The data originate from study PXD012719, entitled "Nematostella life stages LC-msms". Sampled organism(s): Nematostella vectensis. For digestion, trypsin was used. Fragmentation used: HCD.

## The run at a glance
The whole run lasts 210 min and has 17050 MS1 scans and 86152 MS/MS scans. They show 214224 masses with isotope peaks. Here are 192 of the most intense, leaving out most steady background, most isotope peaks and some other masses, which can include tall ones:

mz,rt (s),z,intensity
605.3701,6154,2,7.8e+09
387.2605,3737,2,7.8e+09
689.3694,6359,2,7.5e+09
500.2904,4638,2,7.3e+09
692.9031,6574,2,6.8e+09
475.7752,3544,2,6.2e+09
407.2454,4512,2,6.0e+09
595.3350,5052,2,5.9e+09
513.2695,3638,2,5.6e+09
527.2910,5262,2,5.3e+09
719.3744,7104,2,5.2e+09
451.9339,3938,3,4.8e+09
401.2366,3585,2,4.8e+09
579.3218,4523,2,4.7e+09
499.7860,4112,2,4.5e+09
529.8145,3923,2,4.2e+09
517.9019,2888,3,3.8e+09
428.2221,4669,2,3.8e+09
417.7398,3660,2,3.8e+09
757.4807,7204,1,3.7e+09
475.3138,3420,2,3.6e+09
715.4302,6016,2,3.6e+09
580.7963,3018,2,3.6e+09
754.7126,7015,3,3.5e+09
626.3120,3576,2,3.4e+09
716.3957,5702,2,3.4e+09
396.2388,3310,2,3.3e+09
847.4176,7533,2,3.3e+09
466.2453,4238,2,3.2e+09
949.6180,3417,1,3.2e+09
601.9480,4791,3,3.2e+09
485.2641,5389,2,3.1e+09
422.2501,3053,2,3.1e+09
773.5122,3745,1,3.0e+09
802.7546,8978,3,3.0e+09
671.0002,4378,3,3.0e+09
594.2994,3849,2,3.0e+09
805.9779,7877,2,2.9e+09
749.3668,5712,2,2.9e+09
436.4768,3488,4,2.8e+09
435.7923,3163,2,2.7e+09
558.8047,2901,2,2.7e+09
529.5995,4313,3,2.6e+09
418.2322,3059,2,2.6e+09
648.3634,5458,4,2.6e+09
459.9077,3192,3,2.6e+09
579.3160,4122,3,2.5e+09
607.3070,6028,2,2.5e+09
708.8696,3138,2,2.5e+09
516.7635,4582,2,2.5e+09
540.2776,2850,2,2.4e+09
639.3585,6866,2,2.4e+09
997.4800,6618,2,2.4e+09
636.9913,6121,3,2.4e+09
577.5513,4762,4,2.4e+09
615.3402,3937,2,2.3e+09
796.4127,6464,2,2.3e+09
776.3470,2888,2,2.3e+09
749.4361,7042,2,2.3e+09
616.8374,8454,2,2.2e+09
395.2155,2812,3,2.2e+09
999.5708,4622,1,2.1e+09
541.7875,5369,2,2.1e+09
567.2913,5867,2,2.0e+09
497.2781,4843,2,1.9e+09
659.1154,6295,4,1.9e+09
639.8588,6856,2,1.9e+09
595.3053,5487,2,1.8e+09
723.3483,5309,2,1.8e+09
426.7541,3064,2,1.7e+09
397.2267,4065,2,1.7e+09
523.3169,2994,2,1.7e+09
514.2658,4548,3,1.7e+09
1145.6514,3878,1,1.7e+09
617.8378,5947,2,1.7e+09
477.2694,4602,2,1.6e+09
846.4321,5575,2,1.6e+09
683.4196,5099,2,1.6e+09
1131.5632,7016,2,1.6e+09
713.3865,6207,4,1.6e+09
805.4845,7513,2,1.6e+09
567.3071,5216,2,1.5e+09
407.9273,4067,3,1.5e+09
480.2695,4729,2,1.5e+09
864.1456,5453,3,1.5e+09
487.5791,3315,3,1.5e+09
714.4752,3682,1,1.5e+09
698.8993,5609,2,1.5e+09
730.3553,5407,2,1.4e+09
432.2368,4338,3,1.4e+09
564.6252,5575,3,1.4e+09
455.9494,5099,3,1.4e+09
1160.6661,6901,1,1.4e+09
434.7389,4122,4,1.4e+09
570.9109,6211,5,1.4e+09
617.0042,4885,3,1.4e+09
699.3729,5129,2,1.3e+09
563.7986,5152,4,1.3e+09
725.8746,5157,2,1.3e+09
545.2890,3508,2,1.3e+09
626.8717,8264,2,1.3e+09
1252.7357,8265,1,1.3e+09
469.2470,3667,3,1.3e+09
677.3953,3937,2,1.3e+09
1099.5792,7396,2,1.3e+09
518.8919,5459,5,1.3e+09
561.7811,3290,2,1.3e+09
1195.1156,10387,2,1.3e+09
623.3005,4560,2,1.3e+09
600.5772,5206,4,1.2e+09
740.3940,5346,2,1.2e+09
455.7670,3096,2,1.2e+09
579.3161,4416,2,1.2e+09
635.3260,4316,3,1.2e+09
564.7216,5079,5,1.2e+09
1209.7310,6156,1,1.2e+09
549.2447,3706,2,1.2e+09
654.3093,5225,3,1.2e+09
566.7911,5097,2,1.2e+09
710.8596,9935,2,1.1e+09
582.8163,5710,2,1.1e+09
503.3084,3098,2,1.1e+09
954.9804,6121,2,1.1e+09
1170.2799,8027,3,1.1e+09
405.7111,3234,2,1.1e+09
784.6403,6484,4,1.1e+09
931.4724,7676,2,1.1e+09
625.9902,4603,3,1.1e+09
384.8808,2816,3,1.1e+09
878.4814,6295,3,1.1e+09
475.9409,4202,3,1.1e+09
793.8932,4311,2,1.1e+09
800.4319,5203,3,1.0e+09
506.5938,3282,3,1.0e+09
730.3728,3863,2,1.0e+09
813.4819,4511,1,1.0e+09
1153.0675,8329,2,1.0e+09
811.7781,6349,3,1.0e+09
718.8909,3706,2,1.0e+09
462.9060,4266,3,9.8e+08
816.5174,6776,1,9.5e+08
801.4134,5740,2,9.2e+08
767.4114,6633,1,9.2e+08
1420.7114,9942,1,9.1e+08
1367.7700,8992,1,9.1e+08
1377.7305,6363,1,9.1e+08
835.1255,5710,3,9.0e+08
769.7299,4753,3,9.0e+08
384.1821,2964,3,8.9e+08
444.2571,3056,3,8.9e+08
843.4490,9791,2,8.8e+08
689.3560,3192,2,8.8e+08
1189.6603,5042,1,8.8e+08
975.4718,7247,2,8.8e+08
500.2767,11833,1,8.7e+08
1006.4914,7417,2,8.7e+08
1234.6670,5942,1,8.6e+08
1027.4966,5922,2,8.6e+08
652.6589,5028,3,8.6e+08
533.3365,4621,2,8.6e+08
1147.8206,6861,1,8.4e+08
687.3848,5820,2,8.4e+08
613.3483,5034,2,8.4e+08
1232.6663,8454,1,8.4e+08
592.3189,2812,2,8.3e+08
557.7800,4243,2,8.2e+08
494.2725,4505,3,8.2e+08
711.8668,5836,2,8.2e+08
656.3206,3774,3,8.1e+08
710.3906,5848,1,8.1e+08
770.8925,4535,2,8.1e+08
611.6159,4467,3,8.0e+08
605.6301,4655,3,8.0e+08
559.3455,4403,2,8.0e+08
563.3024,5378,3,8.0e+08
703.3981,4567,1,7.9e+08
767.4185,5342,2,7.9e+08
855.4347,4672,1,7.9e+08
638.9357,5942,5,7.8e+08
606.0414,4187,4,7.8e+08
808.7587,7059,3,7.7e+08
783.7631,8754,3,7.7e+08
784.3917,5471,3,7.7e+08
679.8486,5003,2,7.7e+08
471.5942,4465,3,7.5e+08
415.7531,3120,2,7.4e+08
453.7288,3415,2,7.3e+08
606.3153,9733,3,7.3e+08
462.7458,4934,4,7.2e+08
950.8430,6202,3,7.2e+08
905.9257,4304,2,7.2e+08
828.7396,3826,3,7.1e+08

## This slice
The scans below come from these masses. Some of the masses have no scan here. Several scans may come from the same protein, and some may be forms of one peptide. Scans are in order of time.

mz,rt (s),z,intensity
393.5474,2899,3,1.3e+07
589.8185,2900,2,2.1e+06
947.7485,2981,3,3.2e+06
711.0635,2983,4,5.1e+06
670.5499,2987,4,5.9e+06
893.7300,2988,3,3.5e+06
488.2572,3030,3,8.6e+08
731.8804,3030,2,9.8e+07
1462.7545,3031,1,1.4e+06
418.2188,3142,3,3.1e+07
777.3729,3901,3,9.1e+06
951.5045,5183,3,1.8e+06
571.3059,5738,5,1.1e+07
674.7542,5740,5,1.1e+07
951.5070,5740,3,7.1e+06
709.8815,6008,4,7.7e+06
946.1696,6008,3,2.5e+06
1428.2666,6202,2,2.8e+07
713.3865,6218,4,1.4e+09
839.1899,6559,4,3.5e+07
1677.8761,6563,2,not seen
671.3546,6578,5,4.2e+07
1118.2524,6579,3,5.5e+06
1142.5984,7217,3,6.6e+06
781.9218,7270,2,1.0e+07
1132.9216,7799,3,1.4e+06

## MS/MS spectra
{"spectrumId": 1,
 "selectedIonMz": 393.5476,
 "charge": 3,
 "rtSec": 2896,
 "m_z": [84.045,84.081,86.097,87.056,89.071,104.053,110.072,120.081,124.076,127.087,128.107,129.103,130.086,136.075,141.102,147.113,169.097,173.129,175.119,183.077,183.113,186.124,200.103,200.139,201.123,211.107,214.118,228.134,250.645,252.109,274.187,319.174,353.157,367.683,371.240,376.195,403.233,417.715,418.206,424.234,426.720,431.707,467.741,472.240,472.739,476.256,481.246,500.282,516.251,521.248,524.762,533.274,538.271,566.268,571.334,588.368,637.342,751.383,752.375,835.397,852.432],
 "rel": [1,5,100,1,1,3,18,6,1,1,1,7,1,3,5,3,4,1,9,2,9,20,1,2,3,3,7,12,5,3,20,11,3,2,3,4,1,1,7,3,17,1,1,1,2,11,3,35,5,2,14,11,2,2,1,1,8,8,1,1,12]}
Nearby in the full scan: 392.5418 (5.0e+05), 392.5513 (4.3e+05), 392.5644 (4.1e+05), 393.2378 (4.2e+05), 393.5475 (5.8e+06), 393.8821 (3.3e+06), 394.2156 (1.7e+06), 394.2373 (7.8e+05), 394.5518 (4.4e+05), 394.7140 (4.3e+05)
Marked peaks: 175.12 (y1), 274.19 (y2), 403.23 (y3), 500.28 (y4), 250.65 (y4(2+)), 637.34 (y5), 319.17 (y5(2+)), 751.38 (y6), 376.20 (y6(2+)), 852.43 (y7), 426.72 (y7(2+)), 476.26 (y8(2+)), 533.27 (y9(2+)), 228.13 (b2), 367.68 (y6-NH3(2+)), 835.40 (y7-NH3), 417.72 (y7-H2O(2+)), 418.21 (y7-NH3(2+)), 467.74 (y8-NH3(2+)), 524.76 (y9-NH3(2+)), 211.11 (b2-NH3), 200.14 (a2), 173.13 (internal VT-CO), 183.11 (internal VT-H2O), 186.12 (internal NV-CO), 201.12 (internal VT), 214.12 (internal NV), 252.11 (internal NH), 353.16 (internal TNH), 84.05 (imm E-H2O), 86.10 (imm L/I), 87.06 (imm N), 110.07 (imm H)
Peptide call: INVTNHPEVR
Match confidence: confident, 99%
Competing matches: -
From: Vitellogenin (NEMVEDRAFT_v1g205229, A7S177)

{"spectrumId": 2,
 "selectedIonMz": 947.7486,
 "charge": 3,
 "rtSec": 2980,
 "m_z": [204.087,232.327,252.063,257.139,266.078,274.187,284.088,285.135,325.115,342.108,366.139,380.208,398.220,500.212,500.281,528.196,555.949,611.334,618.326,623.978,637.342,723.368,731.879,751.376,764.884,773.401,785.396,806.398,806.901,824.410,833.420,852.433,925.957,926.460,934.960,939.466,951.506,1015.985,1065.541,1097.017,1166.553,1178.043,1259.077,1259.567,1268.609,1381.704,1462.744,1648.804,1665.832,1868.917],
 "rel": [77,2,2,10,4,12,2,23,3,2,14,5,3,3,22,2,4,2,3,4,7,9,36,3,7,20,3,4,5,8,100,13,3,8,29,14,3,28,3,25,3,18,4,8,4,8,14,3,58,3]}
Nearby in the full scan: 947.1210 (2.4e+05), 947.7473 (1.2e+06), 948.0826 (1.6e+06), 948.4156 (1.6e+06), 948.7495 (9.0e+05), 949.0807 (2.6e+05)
Marked peaks: 274.19 (y2), 500.28 (y4), 637.34 (y5), 751.38 (y6), 852.43 (y7), 951.51 (y8), 1065.54 (y9), 285.14 (b2), 398.22 (b3), 611.33 (b5), 380.21 (b3-H2O), 257.14 (a2), 204.09 (oxonium HexNAc), 366.14 (oxonium HexHexNAc), 528.20 (oxonium Hex2HexNAc), 555.95 (Y1(3+)), 731.88 (Y0(2+)), 833.42 (Y1(2+)), 934.96 (Y2(2+)), 1015.99 (Y3(2+)), 1097.02 (Y4(2+)), 1178.04 (Y5(2+)), 1462.74 (Y0), 1665.83 (Y1), 1868.92 (Y2)
Peptide call: HFIN[+1378.4757]VTNHPEVR
Match confidence: probable, 90%
Competing matches: -
From: Vitellogenin (NEMVEDRAFT_v1g205229, A7S177)

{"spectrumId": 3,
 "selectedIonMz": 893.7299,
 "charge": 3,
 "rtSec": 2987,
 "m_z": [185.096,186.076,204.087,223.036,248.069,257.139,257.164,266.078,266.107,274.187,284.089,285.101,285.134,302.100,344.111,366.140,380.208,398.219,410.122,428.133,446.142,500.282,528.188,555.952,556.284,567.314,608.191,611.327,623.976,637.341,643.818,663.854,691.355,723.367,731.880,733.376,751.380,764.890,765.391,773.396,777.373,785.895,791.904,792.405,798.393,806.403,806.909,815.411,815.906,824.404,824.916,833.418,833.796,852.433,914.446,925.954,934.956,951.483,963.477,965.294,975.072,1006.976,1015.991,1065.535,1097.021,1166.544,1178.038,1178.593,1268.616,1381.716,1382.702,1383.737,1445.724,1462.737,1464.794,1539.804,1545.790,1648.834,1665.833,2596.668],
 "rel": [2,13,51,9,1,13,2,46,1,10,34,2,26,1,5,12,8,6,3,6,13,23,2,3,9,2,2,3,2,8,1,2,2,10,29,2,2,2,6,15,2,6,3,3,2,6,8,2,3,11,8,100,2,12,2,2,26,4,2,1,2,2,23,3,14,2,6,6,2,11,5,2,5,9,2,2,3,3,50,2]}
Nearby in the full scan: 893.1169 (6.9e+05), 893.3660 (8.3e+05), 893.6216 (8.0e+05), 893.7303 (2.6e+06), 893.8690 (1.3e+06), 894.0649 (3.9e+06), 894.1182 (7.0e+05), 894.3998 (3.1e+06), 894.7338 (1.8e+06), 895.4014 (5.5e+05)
Marked peaks: 274.19 (y2), 500.28 (y4), 637.34 (y5), 751.38 (y6), 852.43 (y7), 1065.54 (y9), 285.13 (b2), 398.22 (b3), 611.33 (b5), 963.48 (b8), 257.16 (y2-NH3), 733.38 (y6-H2O), 380.21 (b3-H2O), 257.14 (a2), 186.08 (oxonium HexNAc-H2O), 204.09 (oxonium HexNAc), 366.14 (oxonium HexHexNAc), 528.19 (oxonium Hex2HexNAc), 555.95 (Y1(3+)), 731.88 (Y0(2+)), 833.42 (Y1(2+)), 934.96 (Y2(2+)), 1015.99 (Y3(2+)), 1097.02 (Y4(2+)), 1178.04 (Y5(2+)), 1462.74 (Y0), 1665.83 (Y1)
Peptide call: HFIN[+1216.4229]VTNHPEVR
Match confidence: probable, 90%
Competing matches: -
From: Vitellogenin (NEMVEDRAFT_v1g205229, A7S177)

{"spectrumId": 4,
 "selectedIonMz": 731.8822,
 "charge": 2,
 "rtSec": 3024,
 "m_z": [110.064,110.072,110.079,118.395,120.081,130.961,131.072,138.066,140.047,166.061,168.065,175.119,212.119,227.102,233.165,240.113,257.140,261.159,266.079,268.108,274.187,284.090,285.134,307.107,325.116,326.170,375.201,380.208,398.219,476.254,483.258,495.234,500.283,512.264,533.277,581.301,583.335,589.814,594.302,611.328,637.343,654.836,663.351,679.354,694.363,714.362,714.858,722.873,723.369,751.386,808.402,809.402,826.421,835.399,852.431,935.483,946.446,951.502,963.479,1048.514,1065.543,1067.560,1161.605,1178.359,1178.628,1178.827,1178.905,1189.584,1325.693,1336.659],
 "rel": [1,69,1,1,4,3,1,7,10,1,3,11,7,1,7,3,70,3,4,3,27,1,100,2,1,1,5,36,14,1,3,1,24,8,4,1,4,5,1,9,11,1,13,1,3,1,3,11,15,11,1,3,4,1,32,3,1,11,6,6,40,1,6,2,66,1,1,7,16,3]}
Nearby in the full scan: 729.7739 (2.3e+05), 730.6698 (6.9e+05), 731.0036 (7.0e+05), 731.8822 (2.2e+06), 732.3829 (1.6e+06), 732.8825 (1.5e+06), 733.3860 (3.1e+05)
Relative to scan 1, the neutral mass is about 284.13 Da heavier. The peaks in common include that scan's y1, y2, y4, y5, y6, y7, y8(2+) and y9(2+). Shifted by that mass: scan 1's b2 to 512.26 (b4 here).
Marked peaks: 175.12 (y1), 274.19 (y2), 500.28 (y4), 637.34 (y5), 751.39 (y6), 852.43 (y7), 951.50 (y8), 476.25 (y8(2+)), 1065.54 (y9), 533.28 (y9(2+)), 1178.63 (y10), 589.81 (y10(2+)), 1325.69 (y11), 663.35 (y11(2+)), 285.13 (b2), 398.22 (b3), 512.26 (b4), 611.33 (b5), 826.42 (b7), 963.48 (b8), 1189.58 (b10), 483.26 (y4-NH3), 835.40 (y7-NH3), 1048.51 (y9-NH3), 1161.61 (y10-NH3), 581.30 (y10-NH3(2+)), 654.84 (y11-NH3(2+)), 380.21 (b3-H2O), 495.23 (b4-NH3), 594.30 (b5-NH3), 694.36 (b6-H2O), 808.40 (b7-H2O), 946.45 (b8-NH3), 257.14 (a2), 583.34 (a5), 935.48 (a8), 722.87 (p-H2O(2+)), 723.37 (p-NH3(2+)), 227.10 (internal PE), 233.17 (internal FI-CO), 261.16 (internal FI), 326.17 (internal PEV), 375.20 (internal FIN), 110.07 (imm H), 120.08 (imm F)
Peptide call: HFINVTNHPEVR
Match confidence: confident, 99%
Competing matches: -
From: Vitellogenin (NEMVEDRAFT_v1g205229, A7S177)

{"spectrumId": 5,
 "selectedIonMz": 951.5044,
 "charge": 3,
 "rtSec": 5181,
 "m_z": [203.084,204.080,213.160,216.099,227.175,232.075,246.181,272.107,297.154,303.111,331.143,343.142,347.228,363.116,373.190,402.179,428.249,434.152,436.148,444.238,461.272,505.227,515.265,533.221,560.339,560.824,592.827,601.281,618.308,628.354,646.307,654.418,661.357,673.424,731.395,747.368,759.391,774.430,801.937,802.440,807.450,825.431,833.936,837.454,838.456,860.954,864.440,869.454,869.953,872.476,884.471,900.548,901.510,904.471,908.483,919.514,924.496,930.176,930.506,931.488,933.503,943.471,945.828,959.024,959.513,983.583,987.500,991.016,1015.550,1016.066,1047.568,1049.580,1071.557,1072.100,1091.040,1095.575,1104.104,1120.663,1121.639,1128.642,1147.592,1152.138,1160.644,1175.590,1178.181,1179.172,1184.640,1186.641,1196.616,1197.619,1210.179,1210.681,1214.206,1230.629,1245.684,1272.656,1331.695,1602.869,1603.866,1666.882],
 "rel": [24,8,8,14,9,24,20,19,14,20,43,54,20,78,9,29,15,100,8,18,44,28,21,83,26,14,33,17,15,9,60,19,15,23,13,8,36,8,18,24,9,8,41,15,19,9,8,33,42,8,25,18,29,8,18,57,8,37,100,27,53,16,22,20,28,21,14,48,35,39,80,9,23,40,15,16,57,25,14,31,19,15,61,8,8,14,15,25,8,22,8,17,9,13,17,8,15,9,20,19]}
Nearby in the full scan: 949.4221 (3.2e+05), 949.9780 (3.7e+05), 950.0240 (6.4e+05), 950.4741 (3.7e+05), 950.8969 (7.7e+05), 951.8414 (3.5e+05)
Marked peaks: 246.18 (y2), 347.23 (y3), 461.27 (y4), 560.34 (y5), 673.42 (y6), 900.55 (y8), 1047.57 (y9), 1184.64 (y10), 592.83 (y10(2+)), 661.36 (y11(2+)), 1666.88 (y14), 833.94 (y14(2+)), 869.45 (y15(2+)), 933.50 (y16(2+)), 991.02 (y17(2+)), 1104.10 (y19(2+)), 1160.64 (y20(2+)), 1210.18 (y21(2+)), 1245.68 (y22(2+)), 203.08 (b2), 363.12 (b3), 434.15 (b4), 533.22 (b5), 646.31 (b6), 759.39 (b7), 872.48 (b8), 987.50 (b9), 1186.64 (b11), 1196.62 (b21(2+)), 444.24 (y4-NH3), 983.58 (y9-CH4SO), 560.82 (y10-CH4SO(2+)), 1602.87 (y14-CH4SO), 801.94 (y14-CH4SO(2+)), 825.43 (y14-NH3(2+)), 837.45 (y15-CH4SO(2+)), 860.95 (y15-NH3(2+)), 901.51 (y16-CH4SO(2+)), 924.50 (y16-H2O(2+)), 959.02 (y17-CH4SO(2+)), 1072.10 (y19-CH4SO(2+)), 1095.58 (y19-NH3(2+)), 1128.64 (y20-CH4SO(2+)), 1152.14 (y20-NH3(2+)), 1178.18 (y21-CH4SO(2+)), 505.23 (a5), 618.31 (a6), 731.40 (a7), 930.18 (p-CH4SO(3+)), 945.83 (p-NH3(3+)), 204.08 (internal AC[+57.0215]-CO), 213.16 (internal VL), 216.10 (internal NT), 227.18 (internal LL), 232.08 (internal AC[+57.0215]), 303.11 (internal AC[+57.0215]A), 331.14 (internal C[+57.0215]AV), 402.18 (internal AC[+57.0215]AV), 428.25 (internal LDKA), 802.44 (y14-CH4SO(2+)+i), 869.95 (y15(2+)+i), 930.51 (p-CH4SO(3+)+i), 1210.68 (y21(2+)+i)
Peptide call: MAC[+57.0215]AVLLLDKAPTFHHM[+15.9949]QVLVNTVK
Match confidence: confident, 98%
Competing matches: -
From: Vitellogenin (NEMVEDRAFT_v1g205229, A7S177)

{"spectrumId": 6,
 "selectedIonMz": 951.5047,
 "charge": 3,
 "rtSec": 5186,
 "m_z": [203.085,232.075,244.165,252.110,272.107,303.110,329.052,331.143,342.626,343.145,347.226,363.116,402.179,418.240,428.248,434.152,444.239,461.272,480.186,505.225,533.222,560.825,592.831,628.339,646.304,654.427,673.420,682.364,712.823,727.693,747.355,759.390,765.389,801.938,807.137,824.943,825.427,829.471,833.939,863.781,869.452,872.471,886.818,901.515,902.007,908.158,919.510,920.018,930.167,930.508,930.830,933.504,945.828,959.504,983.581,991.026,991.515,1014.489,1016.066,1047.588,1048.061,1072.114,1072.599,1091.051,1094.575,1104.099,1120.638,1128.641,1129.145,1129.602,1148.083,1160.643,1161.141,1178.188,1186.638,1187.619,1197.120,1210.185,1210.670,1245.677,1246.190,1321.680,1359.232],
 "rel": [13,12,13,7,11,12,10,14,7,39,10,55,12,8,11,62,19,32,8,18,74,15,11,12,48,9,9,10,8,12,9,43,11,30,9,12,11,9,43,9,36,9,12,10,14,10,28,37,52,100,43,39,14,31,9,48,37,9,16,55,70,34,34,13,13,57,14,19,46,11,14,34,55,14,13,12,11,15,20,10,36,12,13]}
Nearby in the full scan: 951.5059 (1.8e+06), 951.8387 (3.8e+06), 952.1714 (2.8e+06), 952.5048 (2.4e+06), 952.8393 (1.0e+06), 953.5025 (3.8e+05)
The same precursor as scan 5 and at about the same time. Shared peaks include that scan's y14(2+), y15(2+), y16(2+), y17(2+), y19(2+), y20(2+), y21(2+) and y22(2+).
Marked peaks: 347.23 (y3), 461.27 (y4), 673.42 (y6), 1047.59 (y9), 592.83 (y10(2+)), 1321.68 (y11), 833.94 (y14(2+)), 869.45 (y15(2+)), 933.50 (y16(2+)), 991.03 (y17(2+)), 1104.10 (y19(2+)), 1160.64 (y20(2+)), 1210.19 (y21(2+)), 1245.68 (y22(2+)), 203.09 (b2), 363.12 (b3), 434.15 (b4), 533.22 (b5), 646.30 (b6), 759.39 (b7), 872.47 (b8), 1186.64 (b11), 444.24 (y4-NH3), 983.58 (y9-CH4SO), 1120.64 (y10-CH4SO), 560.83 (y10-CH4SO(2+)), 801.94 (y14-CH4SO(2+)), 824.94 (y14-H2O(2+)), 825.43 (y14-NH3(2+)), 1128.64 (y20-CH4SO(2+)), 1187.62 (b21-H2O(2+)), 505.23 (a5), 930.17 (p-CH4SO(3+)), 945.83 (p-NH3(3+)), 232.08 (internal AC[+57.0215]), 303.11 (internal AC[+57.0215]A), 331.14 (internal C[+57.0215]AV), 402.18 (internal AC[+57.0215]AV), 428.25 (internal LDKA), 930.51 (p-CH4SO(3+)+i), 1129.15 (y20-CH4SO(2+)+i), 1161.14 (y20(2+)+i)
Peptide call: MAC[+57.0215]AVLLLDKAPTFHHM[+15.9949]QVLVNTVK
Match confidence: confident, 99%
Competing matches: -
From: Vitellogenin (NEMVEDRAFT_v1g205229, A7S177)

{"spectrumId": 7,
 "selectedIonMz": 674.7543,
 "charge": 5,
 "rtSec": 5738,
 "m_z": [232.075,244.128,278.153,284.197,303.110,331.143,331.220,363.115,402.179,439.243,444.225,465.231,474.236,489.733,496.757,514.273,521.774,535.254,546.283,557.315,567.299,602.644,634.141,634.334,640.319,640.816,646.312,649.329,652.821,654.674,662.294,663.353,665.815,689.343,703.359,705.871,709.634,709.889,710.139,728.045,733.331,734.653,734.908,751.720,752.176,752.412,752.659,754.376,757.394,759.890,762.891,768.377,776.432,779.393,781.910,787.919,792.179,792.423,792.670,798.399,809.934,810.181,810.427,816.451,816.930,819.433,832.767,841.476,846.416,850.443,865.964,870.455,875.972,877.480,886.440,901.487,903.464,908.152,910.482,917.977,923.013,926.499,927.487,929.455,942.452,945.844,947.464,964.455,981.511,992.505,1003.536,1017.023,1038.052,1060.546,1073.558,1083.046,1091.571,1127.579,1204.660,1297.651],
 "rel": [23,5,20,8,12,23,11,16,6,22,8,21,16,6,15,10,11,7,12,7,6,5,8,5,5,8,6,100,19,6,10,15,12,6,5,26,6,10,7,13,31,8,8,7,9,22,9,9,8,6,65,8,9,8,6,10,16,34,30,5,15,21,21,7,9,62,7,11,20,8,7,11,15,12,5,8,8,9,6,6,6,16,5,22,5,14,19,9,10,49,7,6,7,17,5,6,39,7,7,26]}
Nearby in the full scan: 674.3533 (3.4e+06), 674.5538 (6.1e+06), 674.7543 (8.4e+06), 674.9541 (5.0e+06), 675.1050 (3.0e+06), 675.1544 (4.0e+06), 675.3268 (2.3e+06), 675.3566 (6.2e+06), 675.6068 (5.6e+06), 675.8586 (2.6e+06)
Marked peaks: 278.15 (y2), 535.25 (y4), 663.35 (y5), 1127.58 (y19(2+)), 634.14 (y27(5+)), 363.12 (b3), 646.31 (b6), 903.46 (b16(2+)), 602.64 (b16(3+)), 1083.05 (y18-H2O(2+)), 757.39 (b14-H2O(2+))
Peptide call: MAC[+57.0215]AVLLLDKAPTFHHM[+15.9949]QVLVNTVKQEMK via the M+1 peak
Match confidence: possible, 50%
Competing matches: -
From: Vitellogenin (NEMVEDRAFT_v1g205229, A7S177), if the peptide is right

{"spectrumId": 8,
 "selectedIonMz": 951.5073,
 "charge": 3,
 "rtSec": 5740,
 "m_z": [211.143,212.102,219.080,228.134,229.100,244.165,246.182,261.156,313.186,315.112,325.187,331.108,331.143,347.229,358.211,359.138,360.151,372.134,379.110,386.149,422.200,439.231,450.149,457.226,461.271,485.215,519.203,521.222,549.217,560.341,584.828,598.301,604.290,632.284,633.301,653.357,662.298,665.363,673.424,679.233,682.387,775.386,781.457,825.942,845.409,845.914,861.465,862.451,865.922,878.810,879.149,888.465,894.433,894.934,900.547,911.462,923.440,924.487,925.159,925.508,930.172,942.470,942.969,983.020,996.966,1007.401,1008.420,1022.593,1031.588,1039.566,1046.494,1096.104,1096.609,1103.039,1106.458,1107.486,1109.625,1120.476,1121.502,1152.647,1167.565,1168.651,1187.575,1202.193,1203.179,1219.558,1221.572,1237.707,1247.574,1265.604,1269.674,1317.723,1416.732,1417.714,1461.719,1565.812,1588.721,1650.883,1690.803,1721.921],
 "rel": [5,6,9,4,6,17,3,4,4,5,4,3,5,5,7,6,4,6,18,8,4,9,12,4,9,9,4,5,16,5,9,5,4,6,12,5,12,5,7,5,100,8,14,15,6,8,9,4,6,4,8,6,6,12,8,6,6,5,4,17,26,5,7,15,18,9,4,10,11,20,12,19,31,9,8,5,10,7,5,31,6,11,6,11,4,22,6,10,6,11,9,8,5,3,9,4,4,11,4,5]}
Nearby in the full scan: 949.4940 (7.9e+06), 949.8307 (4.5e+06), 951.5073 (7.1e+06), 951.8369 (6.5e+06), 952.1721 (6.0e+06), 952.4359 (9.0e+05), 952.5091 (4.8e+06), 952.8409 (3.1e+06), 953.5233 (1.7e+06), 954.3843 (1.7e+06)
Same precursor as scan 6, but 9 min later. A modification may sit on another residue here, which would move the fragments between the two sites. Shared peaks include that scan's y3, y4 and y6.
Marked peaks: 246.18 (y2), 347.23 (y3), 461.27 (y4), 560.34 (y5), 673.42 (y6), 900.55 (y8), 1031.59 (y9), 1168.65 (y10), 584.83 (y10(2+)), 653.36 (y11(2+)), 1650.88 (y14), 825.94 (y14(2+)), 1721.92 (y15), 861.47 (y15(2+)), 925.51 (y16(2+)), 983.02 (y17(2+)), 1039.57 (y18(2+)), 1096.10 (y19(2+)), 1152.65 (y20(2+)), 1202.19 (y21(2+)), 1237.71 (y22(2+)), 1317.72 (y23(2+)), 878.81 (y23(3+)), 219.08 (b2), 379.11 (b3), 450.15 (b4), 549.22 (b5), 662.30 (b6), 775.39 (b7), 888.47 (b8), 911.46 (b16(2+)), 315.11 (b3-CH4SO), 386.15 (b4-CH4SO), 485.22 (b5-CH4SO), 598.30 (b6-CH4SO), 521.22 (a5), 930.17 (p-CH4SO(3+)), 331.14 (internal C[+57.0215]AV), 879.15 (y23(3+)+i), 1096.61 (y19(2+)+i)
Peptide call: M[+15.9949]AC[+57.0215]AVLLLDKAPTFHHMQVLVNTVK
Match confidence: confident, 99%
Competing matches: -
From: Vitellogenin (NEMVEDRAFT_v1g205229, A7S177)

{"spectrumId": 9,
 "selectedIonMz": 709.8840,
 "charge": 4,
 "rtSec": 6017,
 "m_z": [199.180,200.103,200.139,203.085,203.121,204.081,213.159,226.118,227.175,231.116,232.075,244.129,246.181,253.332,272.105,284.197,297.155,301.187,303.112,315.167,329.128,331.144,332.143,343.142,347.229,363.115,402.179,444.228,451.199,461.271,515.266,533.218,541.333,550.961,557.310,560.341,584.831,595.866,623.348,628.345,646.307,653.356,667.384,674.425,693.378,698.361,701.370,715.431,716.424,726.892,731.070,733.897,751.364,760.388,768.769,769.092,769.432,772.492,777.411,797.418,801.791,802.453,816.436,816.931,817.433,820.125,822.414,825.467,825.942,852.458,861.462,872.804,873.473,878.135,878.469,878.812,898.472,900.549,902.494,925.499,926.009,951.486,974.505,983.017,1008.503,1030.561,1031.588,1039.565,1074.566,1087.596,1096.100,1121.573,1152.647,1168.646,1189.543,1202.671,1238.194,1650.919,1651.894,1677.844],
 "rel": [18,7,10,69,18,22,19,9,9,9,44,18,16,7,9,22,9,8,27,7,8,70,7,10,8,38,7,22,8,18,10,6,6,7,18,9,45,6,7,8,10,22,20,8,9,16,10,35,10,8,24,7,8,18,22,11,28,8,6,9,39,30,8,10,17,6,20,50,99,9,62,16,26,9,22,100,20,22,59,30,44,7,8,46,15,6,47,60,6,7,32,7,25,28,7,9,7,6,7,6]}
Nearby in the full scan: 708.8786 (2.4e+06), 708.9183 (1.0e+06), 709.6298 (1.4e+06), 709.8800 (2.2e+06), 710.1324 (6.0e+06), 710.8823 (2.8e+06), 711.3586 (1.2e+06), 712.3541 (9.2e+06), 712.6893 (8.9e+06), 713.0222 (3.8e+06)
Against scan 5, this peptide measures about 15.98 Da lighter. The peaks in common include scan 5's b3, b5, b6, y2, y3, y4, y5 and y8. Shifted by that mass, divided by the ion's charge: scan 5's y9 to 1031.59, y10 to 1168.65, y10(2+) to 584.83, y11(2+) to 653.36, y14(2+) to 825.94.
Marked peaks: 246.18 (y2), 347.23 (y3), 461.27 (y4), 560.34 (y5), 772.49 (y7), 900.55 (y8), 1031.59 (y9), 1168.65 (y10), 584.83 (y10(2+)), 653.36 (y11(2+)), 726.89 (y12(2+)), 777.41 (y13(2+)), 825.94 (y14(2+)), 550.96 (y14(3+)), 861.46 (y15(2+)), 925.50 (y16(2+)), 983.02 (y17(2+)), 1039.57 (y18(2+)), 693.38 (y18(3+)), 1096.10 (y19(2+)), 731.07 (y19(3+)), 1152.65 (y20(2+)), 768.77 (y20(3+)), 801.79 (y21(3+)), 825.47 (y22(3+)), 878.81 (y23(3+)), 902.49 (y24(3+)), 203.09 (b2), 363.12 (b3), 533.22 (b5), 646.31 (b6), 816.93 (y14-H2O(2+)), 817.43 (y14-NH3(2+)), 852.46 (y15-H2O(2+)), 974.51 (y17-NH3(2+)), 1030.56 (y18-H2O(2+)), 1087.60 (y19-NH3(2+)), 199.18 (internal LL-CO), 200.14 (internal KA), 204.08 (internal AC[+57.0215]-CO), 213.16 (internal VL), 227.18 (internal LL), 232.08 (internal AC[+57.0215]), 244.13 (internal DK), 284.20 (internal AVL), 303.11 (internal AC[+57.0215]A), 315.17 (internal DKA), 331.14 (internal C[+57.0215]AV), 402.18 (internal AC[+57.0215]AV), 444.23 (internal C[+57.0215]AVL), 926.01 (y16(2+)+i)
Peptide call: MAC[+57.0215]AVLLLDKAPTFHHMQVLVNTVK
Match confidence: confident, 99%
Competing matches: -
From: Vitellogenin (NEMVEDRAFT_v1g205229, A7S177)

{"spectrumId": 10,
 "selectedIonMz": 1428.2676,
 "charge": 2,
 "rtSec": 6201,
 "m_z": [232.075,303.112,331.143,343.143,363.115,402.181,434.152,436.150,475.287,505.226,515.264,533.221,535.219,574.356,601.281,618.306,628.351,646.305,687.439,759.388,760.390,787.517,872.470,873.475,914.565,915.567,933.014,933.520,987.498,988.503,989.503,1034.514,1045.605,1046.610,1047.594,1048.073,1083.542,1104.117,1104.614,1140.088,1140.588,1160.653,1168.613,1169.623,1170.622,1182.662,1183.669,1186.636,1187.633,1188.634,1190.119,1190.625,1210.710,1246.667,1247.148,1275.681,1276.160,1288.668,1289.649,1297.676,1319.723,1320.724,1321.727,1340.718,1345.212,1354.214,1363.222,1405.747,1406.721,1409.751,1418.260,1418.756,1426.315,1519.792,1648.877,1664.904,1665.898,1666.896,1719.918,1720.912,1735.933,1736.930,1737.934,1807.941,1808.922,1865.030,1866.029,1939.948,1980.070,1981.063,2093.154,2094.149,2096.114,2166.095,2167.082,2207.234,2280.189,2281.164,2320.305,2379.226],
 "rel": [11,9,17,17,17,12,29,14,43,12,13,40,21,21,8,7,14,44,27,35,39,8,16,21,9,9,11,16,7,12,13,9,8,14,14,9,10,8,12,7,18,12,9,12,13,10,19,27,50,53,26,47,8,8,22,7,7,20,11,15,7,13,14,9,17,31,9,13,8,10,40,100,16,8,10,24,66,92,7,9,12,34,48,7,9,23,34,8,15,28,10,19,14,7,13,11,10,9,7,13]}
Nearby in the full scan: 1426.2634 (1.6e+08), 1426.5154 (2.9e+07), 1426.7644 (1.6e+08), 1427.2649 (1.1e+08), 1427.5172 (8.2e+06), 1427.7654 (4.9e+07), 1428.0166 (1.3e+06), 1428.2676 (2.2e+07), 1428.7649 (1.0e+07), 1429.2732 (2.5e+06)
Marked peaks: 1047.59 (y9), 1321.73 (y11), 1666.90 (y14), 1737.93 (y15), 1866.03 (y16), 933.52 (y16(2+)), 1981.06 (y17), 2094.15 (y18), 2207.23 (y19), 1104.12 (y19(2+)), 2320.31 (y20), 1160.65 (y20(2+)), 363.12 (b3), 434.15 (b4), 533.22 (b5), 646.31 (b6), 759.39 (b7), 872.47 (b8), 987.50 (b9), 1186.64 (b11), 1648.88 (y14-H2O), 1719.92 (y15-H2O), 1720.91 (y15-NH3), 1168.61 (b11-H2O), 1169.62 (b11-NH3), 1187.63 (b21-H2O(2+)), 1345.21 (b24-NH3(2+)), 1418.26 (p-NH3(2+)), 402.18 (internal AC[+57.0215]AV), 760.39 (b7+i), 873.48 (b8+i), 988.50 (b9+i), 989.50 (b9+2i), 1104.61 (y19(2+)+i), 1170.62 (b11-NH3+i), 1418.76 (p-NH3(2+)+i)
Peptide call: MAC[+57.0215]AVLLLDKAPTFHHM[+15.9949]QVLVNTVK via the M+3 peak
Match confidence: likely, 80%
Competing matches: MAC[+57.0215]AVLLLDKAPTFHHM[+15.9949]QVVLNTVK via the M+3 peak - unlikely, 5%
From: Vitellogenin (NEMVEDRAFT_v1g205229, A7S177), if the peptide is right

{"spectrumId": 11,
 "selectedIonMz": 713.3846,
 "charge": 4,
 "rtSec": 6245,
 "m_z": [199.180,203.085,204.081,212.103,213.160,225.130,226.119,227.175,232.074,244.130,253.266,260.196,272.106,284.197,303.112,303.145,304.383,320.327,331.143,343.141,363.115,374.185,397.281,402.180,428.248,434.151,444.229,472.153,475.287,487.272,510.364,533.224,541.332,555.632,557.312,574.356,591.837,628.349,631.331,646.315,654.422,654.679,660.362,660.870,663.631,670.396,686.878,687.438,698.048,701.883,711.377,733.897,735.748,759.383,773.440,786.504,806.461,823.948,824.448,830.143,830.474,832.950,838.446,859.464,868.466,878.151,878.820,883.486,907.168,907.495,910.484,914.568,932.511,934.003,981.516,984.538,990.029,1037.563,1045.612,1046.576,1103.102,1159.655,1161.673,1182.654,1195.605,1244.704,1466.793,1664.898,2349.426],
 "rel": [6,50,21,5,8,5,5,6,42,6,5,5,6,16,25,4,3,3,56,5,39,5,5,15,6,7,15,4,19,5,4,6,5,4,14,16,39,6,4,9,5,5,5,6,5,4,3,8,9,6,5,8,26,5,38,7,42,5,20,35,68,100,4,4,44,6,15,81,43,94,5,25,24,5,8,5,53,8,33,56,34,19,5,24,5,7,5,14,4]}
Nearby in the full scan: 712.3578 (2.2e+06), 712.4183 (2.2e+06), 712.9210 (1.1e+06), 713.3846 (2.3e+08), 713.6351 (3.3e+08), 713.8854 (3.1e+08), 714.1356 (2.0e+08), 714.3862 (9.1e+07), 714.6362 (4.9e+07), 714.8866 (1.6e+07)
Marked peaks: nothing assigned
Peptide call: unknown

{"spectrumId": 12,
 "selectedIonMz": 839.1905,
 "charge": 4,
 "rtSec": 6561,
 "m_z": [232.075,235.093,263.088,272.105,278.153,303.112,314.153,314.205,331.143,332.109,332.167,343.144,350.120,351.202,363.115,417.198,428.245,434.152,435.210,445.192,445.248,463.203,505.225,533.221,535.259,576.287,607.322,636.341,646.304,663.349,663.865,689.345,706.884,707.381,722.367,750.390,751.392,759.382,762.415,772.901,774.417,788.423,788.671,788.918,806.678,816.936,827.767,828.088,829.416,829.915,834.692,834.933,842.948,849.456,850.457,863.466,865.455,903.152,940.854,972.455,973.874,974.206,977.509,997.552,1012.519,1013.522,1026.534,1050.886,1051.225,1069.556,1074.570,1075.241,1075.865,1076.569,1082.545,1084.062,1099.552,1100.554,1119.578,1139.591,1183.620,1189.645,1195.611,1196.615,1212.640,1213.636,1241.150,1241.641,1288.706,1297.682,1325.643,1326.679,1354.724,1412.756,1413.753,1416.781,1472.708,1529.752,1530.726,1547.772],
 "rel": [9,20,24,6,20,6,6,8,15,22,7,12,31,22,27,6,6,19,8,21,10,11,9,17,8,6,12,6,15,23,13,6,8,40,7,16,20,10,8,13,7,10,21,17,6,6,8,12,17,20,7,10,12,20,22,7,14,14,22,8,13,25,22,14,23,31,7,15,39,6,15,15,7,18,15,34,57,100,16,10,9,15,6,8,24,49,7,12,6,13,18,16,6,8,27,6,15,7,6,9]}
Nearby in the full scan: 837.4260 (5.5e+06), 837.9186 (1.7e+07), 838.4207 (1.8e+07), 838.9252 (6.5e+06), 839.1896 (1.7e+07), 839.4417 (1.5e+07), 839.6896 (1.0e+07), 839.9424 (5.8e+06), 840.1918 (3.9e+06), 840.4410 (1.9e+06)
Marked peaks: 278.15 (y2), 535.26 (y4), 663.35 (y5), 762.42 (y6), 863.47 (y7), 977.51 (y8), 1076.57 (y9), 1416.78 (y12), 774.42 (y13(2+)), 842.95 (y14(2+)), 1084.06 (y18(2+)), 1119.58 (y19(2+)), 1183.62 (y20(2+)), 1241.15 (y21(2+)), 827.77 (y21(3+)), 1297.68 (y22(2+)), 865.46 (y22(3+)), 903.15 (y23(3+)), 940.85 (y24(3+)), 973.87 (y25(3+)), 997.55 (y26(3+)), 1050.89 (y27(3+)), 788.42 (y27(4+)), 1074.57 (y28(3+)), 363.12 (b3), 434.15 (b4), 533.22 (b5), 646.30 (b6), 759.38 (b7), 834.93 (b15(2+)), 1082.55 (b19(2+)), 1069.56 (b28(3+)), 1026.53 (y17-H2O(2+)), 505.23 (a5), 834.69 (p-NH3(4+)), 303.11 (internal AC[+57.0215]A), 331.14 (internal C[+57.0215]AV), 788.67 (y27(4+)+i), 788.92 (y27(4+)+2i), 974.21 (y25(3+)+i), 1051.23 (y27(3+)+i), 1241.64 (y21(2+)+i)
Peptide call: MAC[+57.0215]AVLLLDKAPTFHHMQVLVNTVKQEMK via the M+1 peak
Match confidence: confident, 99%
Competing matches: -
From: Vitellogenin (NEMVEDRAFT_v1g205229, A7S177)

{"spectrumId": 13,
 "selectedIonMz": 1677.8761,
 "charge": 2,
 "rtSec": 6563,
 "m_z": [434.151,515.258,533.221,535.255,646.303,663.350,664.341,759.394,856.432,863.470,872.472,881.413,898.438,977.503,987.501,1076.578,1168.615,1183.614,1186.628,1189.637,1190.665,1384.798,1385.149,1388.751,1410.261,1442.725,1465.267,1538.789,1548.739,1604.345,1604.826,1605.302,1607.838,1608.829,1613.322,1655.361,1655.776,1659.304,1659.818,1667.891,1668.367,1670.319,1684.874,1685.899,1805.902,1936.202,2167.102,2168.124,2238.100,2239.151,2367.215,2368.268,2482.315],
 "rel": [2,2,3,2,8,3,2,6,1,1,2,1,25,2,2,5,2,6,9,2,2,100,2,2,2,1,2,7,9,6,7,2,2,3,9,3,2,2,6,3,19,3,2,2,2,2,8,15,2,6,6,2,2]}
Marked peaks: 535.26 (y4), 663.35 (y5), 863.47 (y7), 977.50 (y8), 1076.58 (y9), 1684.87 (y14), 2167.10 (y18), 1183.61 (y20(2+)), 434.15 (b4), 533.22 (b5), 646.30 (b6), 759.39 (b7), 872.47 (b8), 987.50 (b9), 1186.63 (b11), 1805.90 (b16), 1168.62 (b11-H2O), 1465.27 (b26-NH3(2+)), 1667.89 (p-H2O(2+)), 1668.37 (p-NH3(2+))
Peptide call: MAC[+57.0215]AVLLLDKAPTFHHMQVLVNTVKQEMK via the M+2 peak
Match confidence: confident, 98%
Competing matches: -
From: Vitellogenin (NEMVEDRAFT_v1g205229, A7S177)

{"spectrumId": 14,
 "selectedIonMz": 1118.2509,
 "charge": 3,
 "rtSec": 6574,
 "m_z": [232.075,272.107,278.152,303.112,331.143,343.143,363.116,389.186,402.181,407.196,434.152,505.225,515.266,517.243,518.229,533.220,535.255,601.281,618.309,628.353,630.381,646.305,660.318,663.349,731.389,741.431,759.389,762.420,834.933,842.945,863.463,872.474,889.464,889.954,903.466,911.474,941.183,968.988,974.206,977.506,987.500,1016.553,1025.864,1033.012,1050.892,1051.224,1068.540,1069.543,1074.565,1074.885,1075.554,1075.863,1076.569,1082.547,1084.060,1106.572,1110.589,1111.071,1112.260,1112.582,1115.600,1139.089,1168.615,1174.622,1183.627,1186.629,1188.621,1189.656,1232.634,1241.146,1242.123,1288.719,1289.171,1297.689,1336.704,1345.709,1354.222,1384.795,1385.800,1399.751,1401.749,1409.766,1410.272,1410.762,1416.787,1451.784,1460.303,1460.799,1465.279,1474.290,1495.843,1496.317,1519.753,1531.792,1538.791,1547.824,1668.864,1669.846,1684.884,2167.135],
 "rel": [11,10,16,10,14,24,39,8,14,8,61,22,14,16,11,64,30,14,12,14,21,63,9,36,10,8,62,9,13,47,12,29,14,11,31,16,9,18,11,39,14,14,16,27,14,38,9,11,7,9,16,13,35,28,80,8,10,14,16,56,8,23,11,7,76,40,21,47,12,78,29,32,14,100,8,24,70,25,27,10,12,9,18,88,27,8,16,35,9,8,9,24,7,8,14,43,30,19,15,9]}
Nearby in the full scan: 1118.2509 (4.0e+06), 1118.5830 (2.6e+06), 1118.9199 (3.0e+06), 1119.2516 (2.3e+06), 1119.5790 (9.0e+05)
Relative to scan 9, the neutral mass is about 516.22 Da heavier. The peaks in common include scan 9's b3, b5 and b6. Shifted by that mass: that scan's y2 to 762.42 (y6 here), y3 to 863.46 (y7 here), y4 to 977.51 (y8 here), y5 to 1076.57 (y9 here), y7 to 1288.72 (y11 here).
Marked peaks: 278.15 (y2), 407.20 (y3), 535.26 (y4), 663.35 (y5), 762.42 (y6), 863.46 (y7), 977.51 (y8), 1076.57 (y9), 1189.66 (y10), 1288.72 (y11), 1416.79 (y12), 1547.82 (y13), 1684.88 (y14), 842.95 (y14(2+)), 911.47 (y15(2+)), 2167.14 (y18), 1084.06 (y18(2+)), 1183.63 (y20(2+)), 1241.15 (y21(2+)), 1297.69 (y22(2+)), 1354.22 (y23(2+)), 1410.76 (y24(2+)), 1460.30 (y25(2+)), 1050.89 (y27(3+)), 1074.57 (y28(3+)), 363.12 (b3), 434.15 (b4), 533.22 (b5), 646.31 (b6), 759.39 (b7), 872.47 (b8), 987.50 (b9), 1115.60 (b10), 1186.63 (b11), 1531.79 (b14), 1668.86 (b15), 834.93 (b15(2+)), 903.47 (b16(2+)), 968.99 (b17(2+)), 1033.01 (b18(2+)), 1082.55 (b19(2+)), 1139.09 (b20(2+)), 1188.62 (b21(2+)), 1345.71 (b24(2+)), 1409.77 (b25(2+)), 389.19 (y3-H2O), 517.24 (y4-H2O), 518.23 (y4-NH3), 1399.75 (y12-NH3), 1075.55 (y18-NH3(2+)), 1111.07 (y19-NH3(2+)), 1174.62 (y20-H2O(2+)), 1232.63 (y21-NH3(2+)), 1289.17 (y22-NH3(2+)), 1401.75 (y24-H2O(2+)), 1451.78 (y25-NH3(2+)), 1168.62 (b11-H2O), 1336.70 (b24-H2O(2+)), 1465.28 (b26-NH3(2+)), 505.23 (a5), 618.31 (a6), 731.39 (a7), 1112.26 (p-H2O(3+)), 1112.58 (p-NH3(3+)), 232.08 (internal AC[+57.0215]), 303.11 (internal AC[+57.0215]A), 331.14 (internal C[+57.0215]AV), 402.18 (internal AC[+57.0215]AV), 1051.22 (y27(3+)+i), 1410.27 (b25(2+)+i), 1460.80 (y25(2+)+i)
Peptide call: MAC[+57.0215]AVLLLDKAPTFHHMQVLVNTVKQEMK
Match confidence: confident, 99%
Competing matches: -
From: Vitellogenin (NEMVEDRAFT_v1g205229, A7S177)

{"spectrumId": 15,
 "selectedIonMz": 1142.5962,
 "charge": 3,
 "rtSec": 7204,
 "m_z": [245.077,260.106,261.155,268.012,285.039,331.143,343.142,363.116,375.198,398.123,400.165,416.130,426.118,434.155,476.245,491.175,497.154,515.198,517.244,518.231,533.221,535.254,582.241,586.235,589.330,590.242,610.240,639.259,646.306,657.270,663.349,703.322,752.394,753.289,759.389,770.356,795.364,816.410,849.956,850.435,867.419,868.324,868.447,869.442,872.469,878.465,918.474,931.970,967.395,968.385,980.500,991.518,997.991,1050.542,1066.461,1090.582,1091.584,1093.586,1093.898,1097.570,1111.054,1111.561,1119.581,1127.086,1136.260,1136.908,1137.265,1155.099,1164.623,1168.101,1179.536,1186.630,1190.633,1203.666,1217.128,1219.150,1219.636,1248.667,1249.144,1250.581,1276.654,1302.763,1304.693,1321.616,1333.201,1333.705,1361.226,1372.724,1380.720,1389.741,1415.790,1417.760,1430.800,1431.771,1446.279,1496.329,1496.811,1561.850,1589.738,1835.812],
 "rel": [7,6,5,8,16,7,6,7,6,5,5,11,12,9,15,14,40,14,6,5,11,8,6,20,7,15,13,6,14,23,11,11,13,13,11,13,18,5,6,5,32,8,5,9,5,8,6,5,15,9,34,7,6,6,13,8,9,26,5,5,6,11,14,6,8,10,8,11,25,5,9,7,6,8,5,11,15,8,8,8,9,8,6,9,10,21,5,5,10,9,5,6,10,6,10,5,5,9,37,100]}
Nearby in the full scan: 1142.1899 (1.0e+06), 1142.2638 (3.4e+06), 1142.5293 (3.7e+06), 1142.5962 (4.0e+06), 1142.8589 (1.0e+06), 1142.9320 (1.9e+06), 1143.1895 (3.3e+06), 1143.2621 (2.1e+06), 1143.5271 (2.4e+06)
Marked peaks: 535.25 (y4), 663.35 (y5), 1496.81 (y25(2+)), 363.12 (b3), 434.16 (b4), 533.22 (b5), 646.31 (b6), 759.39 (b7), 872.47 (b8), 1186.63 (b11), 931.97 (b16(2+)), 517.24 (y4-H2O), 518.23 (y4-NH3), 1111.56 (y18-H2O(2+)), 1136.91 (p-NH3(3+))
Peptide call: MAC[+57.0215]AVLLLDKAPTFHH[+57.0215]M[+15.9949]QVLVNTVKQEMK
Match confidence: possible, 40%
Competing matches: -
From: Vitellogenin (NEMVEDRAFT_v1g205229, A7S177), if the peptide is right

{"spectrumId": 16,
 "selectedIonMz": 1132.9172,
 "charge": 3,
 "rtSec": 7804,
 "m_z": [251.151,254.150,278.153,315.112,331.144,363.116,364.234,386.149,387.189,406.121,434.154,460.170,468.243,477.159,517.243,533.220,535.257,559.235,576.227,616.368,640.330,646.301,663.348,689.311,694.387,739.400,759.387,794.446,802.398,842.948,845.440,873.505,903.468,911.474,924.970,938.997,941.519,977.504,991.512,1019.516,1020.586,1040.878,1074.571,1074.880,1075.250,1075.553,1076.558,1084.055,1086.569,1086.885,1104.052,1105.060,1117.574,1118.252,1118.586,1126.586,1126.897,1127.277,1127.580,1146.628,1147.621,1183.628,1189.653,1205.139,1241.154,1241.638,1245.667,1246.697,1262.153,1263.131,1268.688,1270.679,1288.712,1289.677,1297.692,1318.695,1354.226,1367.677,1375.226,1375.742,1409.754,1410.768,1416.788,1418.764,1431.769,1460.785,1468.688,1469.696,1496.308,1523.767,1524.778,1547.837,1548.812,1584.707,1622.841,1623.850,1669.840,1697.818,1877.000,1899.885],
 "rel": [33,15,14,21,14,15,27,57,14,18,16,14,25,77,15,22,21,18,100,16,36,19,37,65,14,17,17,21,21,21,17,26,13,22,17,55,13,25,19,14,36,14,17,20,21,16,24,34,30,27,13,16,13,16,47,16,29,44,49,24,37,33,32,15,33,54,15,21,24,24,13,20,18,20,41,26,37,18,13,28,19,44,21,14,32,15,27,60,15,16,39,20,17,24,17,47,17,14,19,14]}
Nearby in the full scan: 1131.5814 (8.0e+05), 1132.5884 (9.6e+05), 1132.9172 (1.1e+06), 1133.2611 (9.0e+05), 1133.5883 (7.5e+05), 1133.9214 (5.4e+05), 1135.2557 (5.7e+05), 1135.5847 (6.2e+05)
Relative to scan 14, this peptide measures about 44.00 Da heavier. Recurring here: that scan's y8, y9, y10, y11, y12, y13, y14(2+) and y15(2+). Moved by the same mass, divided by the ion's charge: that scan's b25(2+) to 1431.77, y21(2+) to 1263.13.
Marked peaks: 278.15 (y2), 535.26 (y4), 663.35 (y5), 977.50 (y8), 1076.56 (y9), 1189.65 (y10), 1288.71 (y11), 1416.79 (y12), 1547.84 (y13), 842.95 (y14(2+)), 911.47 (y15(2+)), 1127.58 (y19(2+)), 1263.13 (y21(2+)), 363.12 (b3), 434.15 (b4), 533.22 (b5), 646.30 (b6), 759.39 (b7), 1367.68 (b24(2+)), 1431.77 (b25(2+)), 517.24 (y4-H2O), 845.44 (y7-H2O), 1118.59 (y19-H2O(2+)), 1126.90 (p-H2O(3+)), 331.14 (internal C[+57.0215]AV)
Peptide call: MAC[+57.0215]AVLLLDK[+27.9949]AP[+15.9949]TFHHMQVLVNTVKQEMK
Match confidence: possible, 60%
Competing matches: MAC[+57.0215]AVLLLDK[+27.9949]APTFHHM[+15.9949]QVLVNTVKQEMK - unlikely, 30%
From: Vitellogenin (NEMVEDRAFT_v1g205229, A7S177)

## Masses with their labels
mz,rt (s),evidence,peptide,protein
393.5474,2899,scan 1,INVTNHPEVR,Vitellogenin (A7S177)
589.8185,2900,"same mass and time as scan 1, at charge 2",INVTNHPEVR,Vitellogenin (A7S177)
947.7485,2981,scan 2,HFIN[+1378.4757]VTNHPEVR,Vitellogenin (A7S177)
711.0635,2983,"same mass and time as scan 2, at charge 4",HFIN[+1378.4757]VTNHPEVR,Vitellogenin (A7S177)
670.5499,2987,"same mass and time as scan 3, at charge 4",HFIN[+1216.4229]VTNHPEVR,Vitellogenin (A7S177)
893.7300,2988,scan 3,HFIN[+1216.4229]VTNHPEVR,Vitellogenin (A7S177)
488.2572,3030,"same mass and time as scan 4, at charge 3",HFINVTNHPEVR,Vitellogenin (A7S177)
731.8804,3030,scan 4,HFINVTNHPEVR,Vitellogenin (A7S177)
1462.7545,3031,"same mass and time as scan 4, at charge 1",HFINVTNHPEVR,Vitellogenin (A7S177)
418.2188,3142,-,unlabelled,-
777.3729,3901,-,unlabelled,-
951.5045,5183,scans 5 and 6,MAC[+57.0215]AVLLLDKAPTFHHM[+15.9949]QVLVNTVK,Vitellogenin (A7S177)
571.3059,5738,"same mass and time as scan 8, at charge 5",M[+15.9949]AC[+57.0215]AVLLLDKAPTFHHMQVLVNTVK,Vitellogenin (A7S177)
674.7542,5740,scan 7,MAC[+57.0215]AVLLLDKAPTFHHM[+15.9949]QVLVNTVKQEMK via the M+1 peak (uncertain),"Vitellogenin (A7S177), if the peptide is right"
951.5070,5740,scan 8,M[+15.9949]AC[+57.0215]AVLLLDKAPTFHHMQVLVNTVK,Vitellogenin (A7S177)
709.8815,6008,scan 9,MAC[+57.0215]AVLLLDKAPTFHHMQVLVNTVK,Vitellogenin (A7S177)
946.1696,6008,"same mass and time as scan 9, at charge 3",MAC[+57.0215]AVLLLDKAPTFHHMQVLVNTVK,Vitellogenin (A7S177)
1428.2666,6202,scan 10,MAC[+57.0215]AVLLLDKAPTFHHM[+15.9949]QVLVNTVK via the M+3 peak (uncertain),"Vitellogenin (A7S177), if the peptide is right"
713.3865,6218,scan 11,unlabelled,-
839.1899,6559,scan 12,MAC[+57.0215]AVLLLDKAPTFHHMQVLVNTVKQEMK via the M+1 peak,Vitellogenin (A7S177)
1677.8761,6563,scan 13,MAC[+57.0215]AVLLLDKAPTFHHMQVLVNTVKQEMK via the M+2 peak,Vitellogenin (A7S177)
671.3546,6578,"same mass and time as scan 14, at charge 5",MAC[+57.0215]AVLLLDKAPTFHHMQVLVNTVKQEMK,Vitellogenin (A7S177)
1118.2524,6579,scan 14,MAC[+57.0215]AVLLLDKAPTFHHMQVLVNTVKQEMK,Vitellogenin (A7S177)
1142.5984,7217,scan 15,MAC[+57.0215]AVLLLDKAPTFHH[+57.0215]M[+15.9949]QVLVNTVKQEMK (only a guess),"Vitellogenin (A7S177), if the peptide is right"
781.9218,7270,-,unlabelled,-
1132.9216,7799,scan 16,MAC[+57.0215]AVLLLDK[+27.9949]AP[+15.9949]TFHHMQVLVNTVKQEMK (site uncertain),Vitellogenin (A7S177)

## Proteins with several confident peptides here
- Scans 1, 2, 3, 4, 5, 6, 8, 9, 12, 13, 14 and 16: 4 peptides of Vitellogenin (NEMVEDRAFT_v1g205229, A7S177). These scans cover residues 620-660 of its 1488 residues. Scans 7, 10 and 15 may belong here too.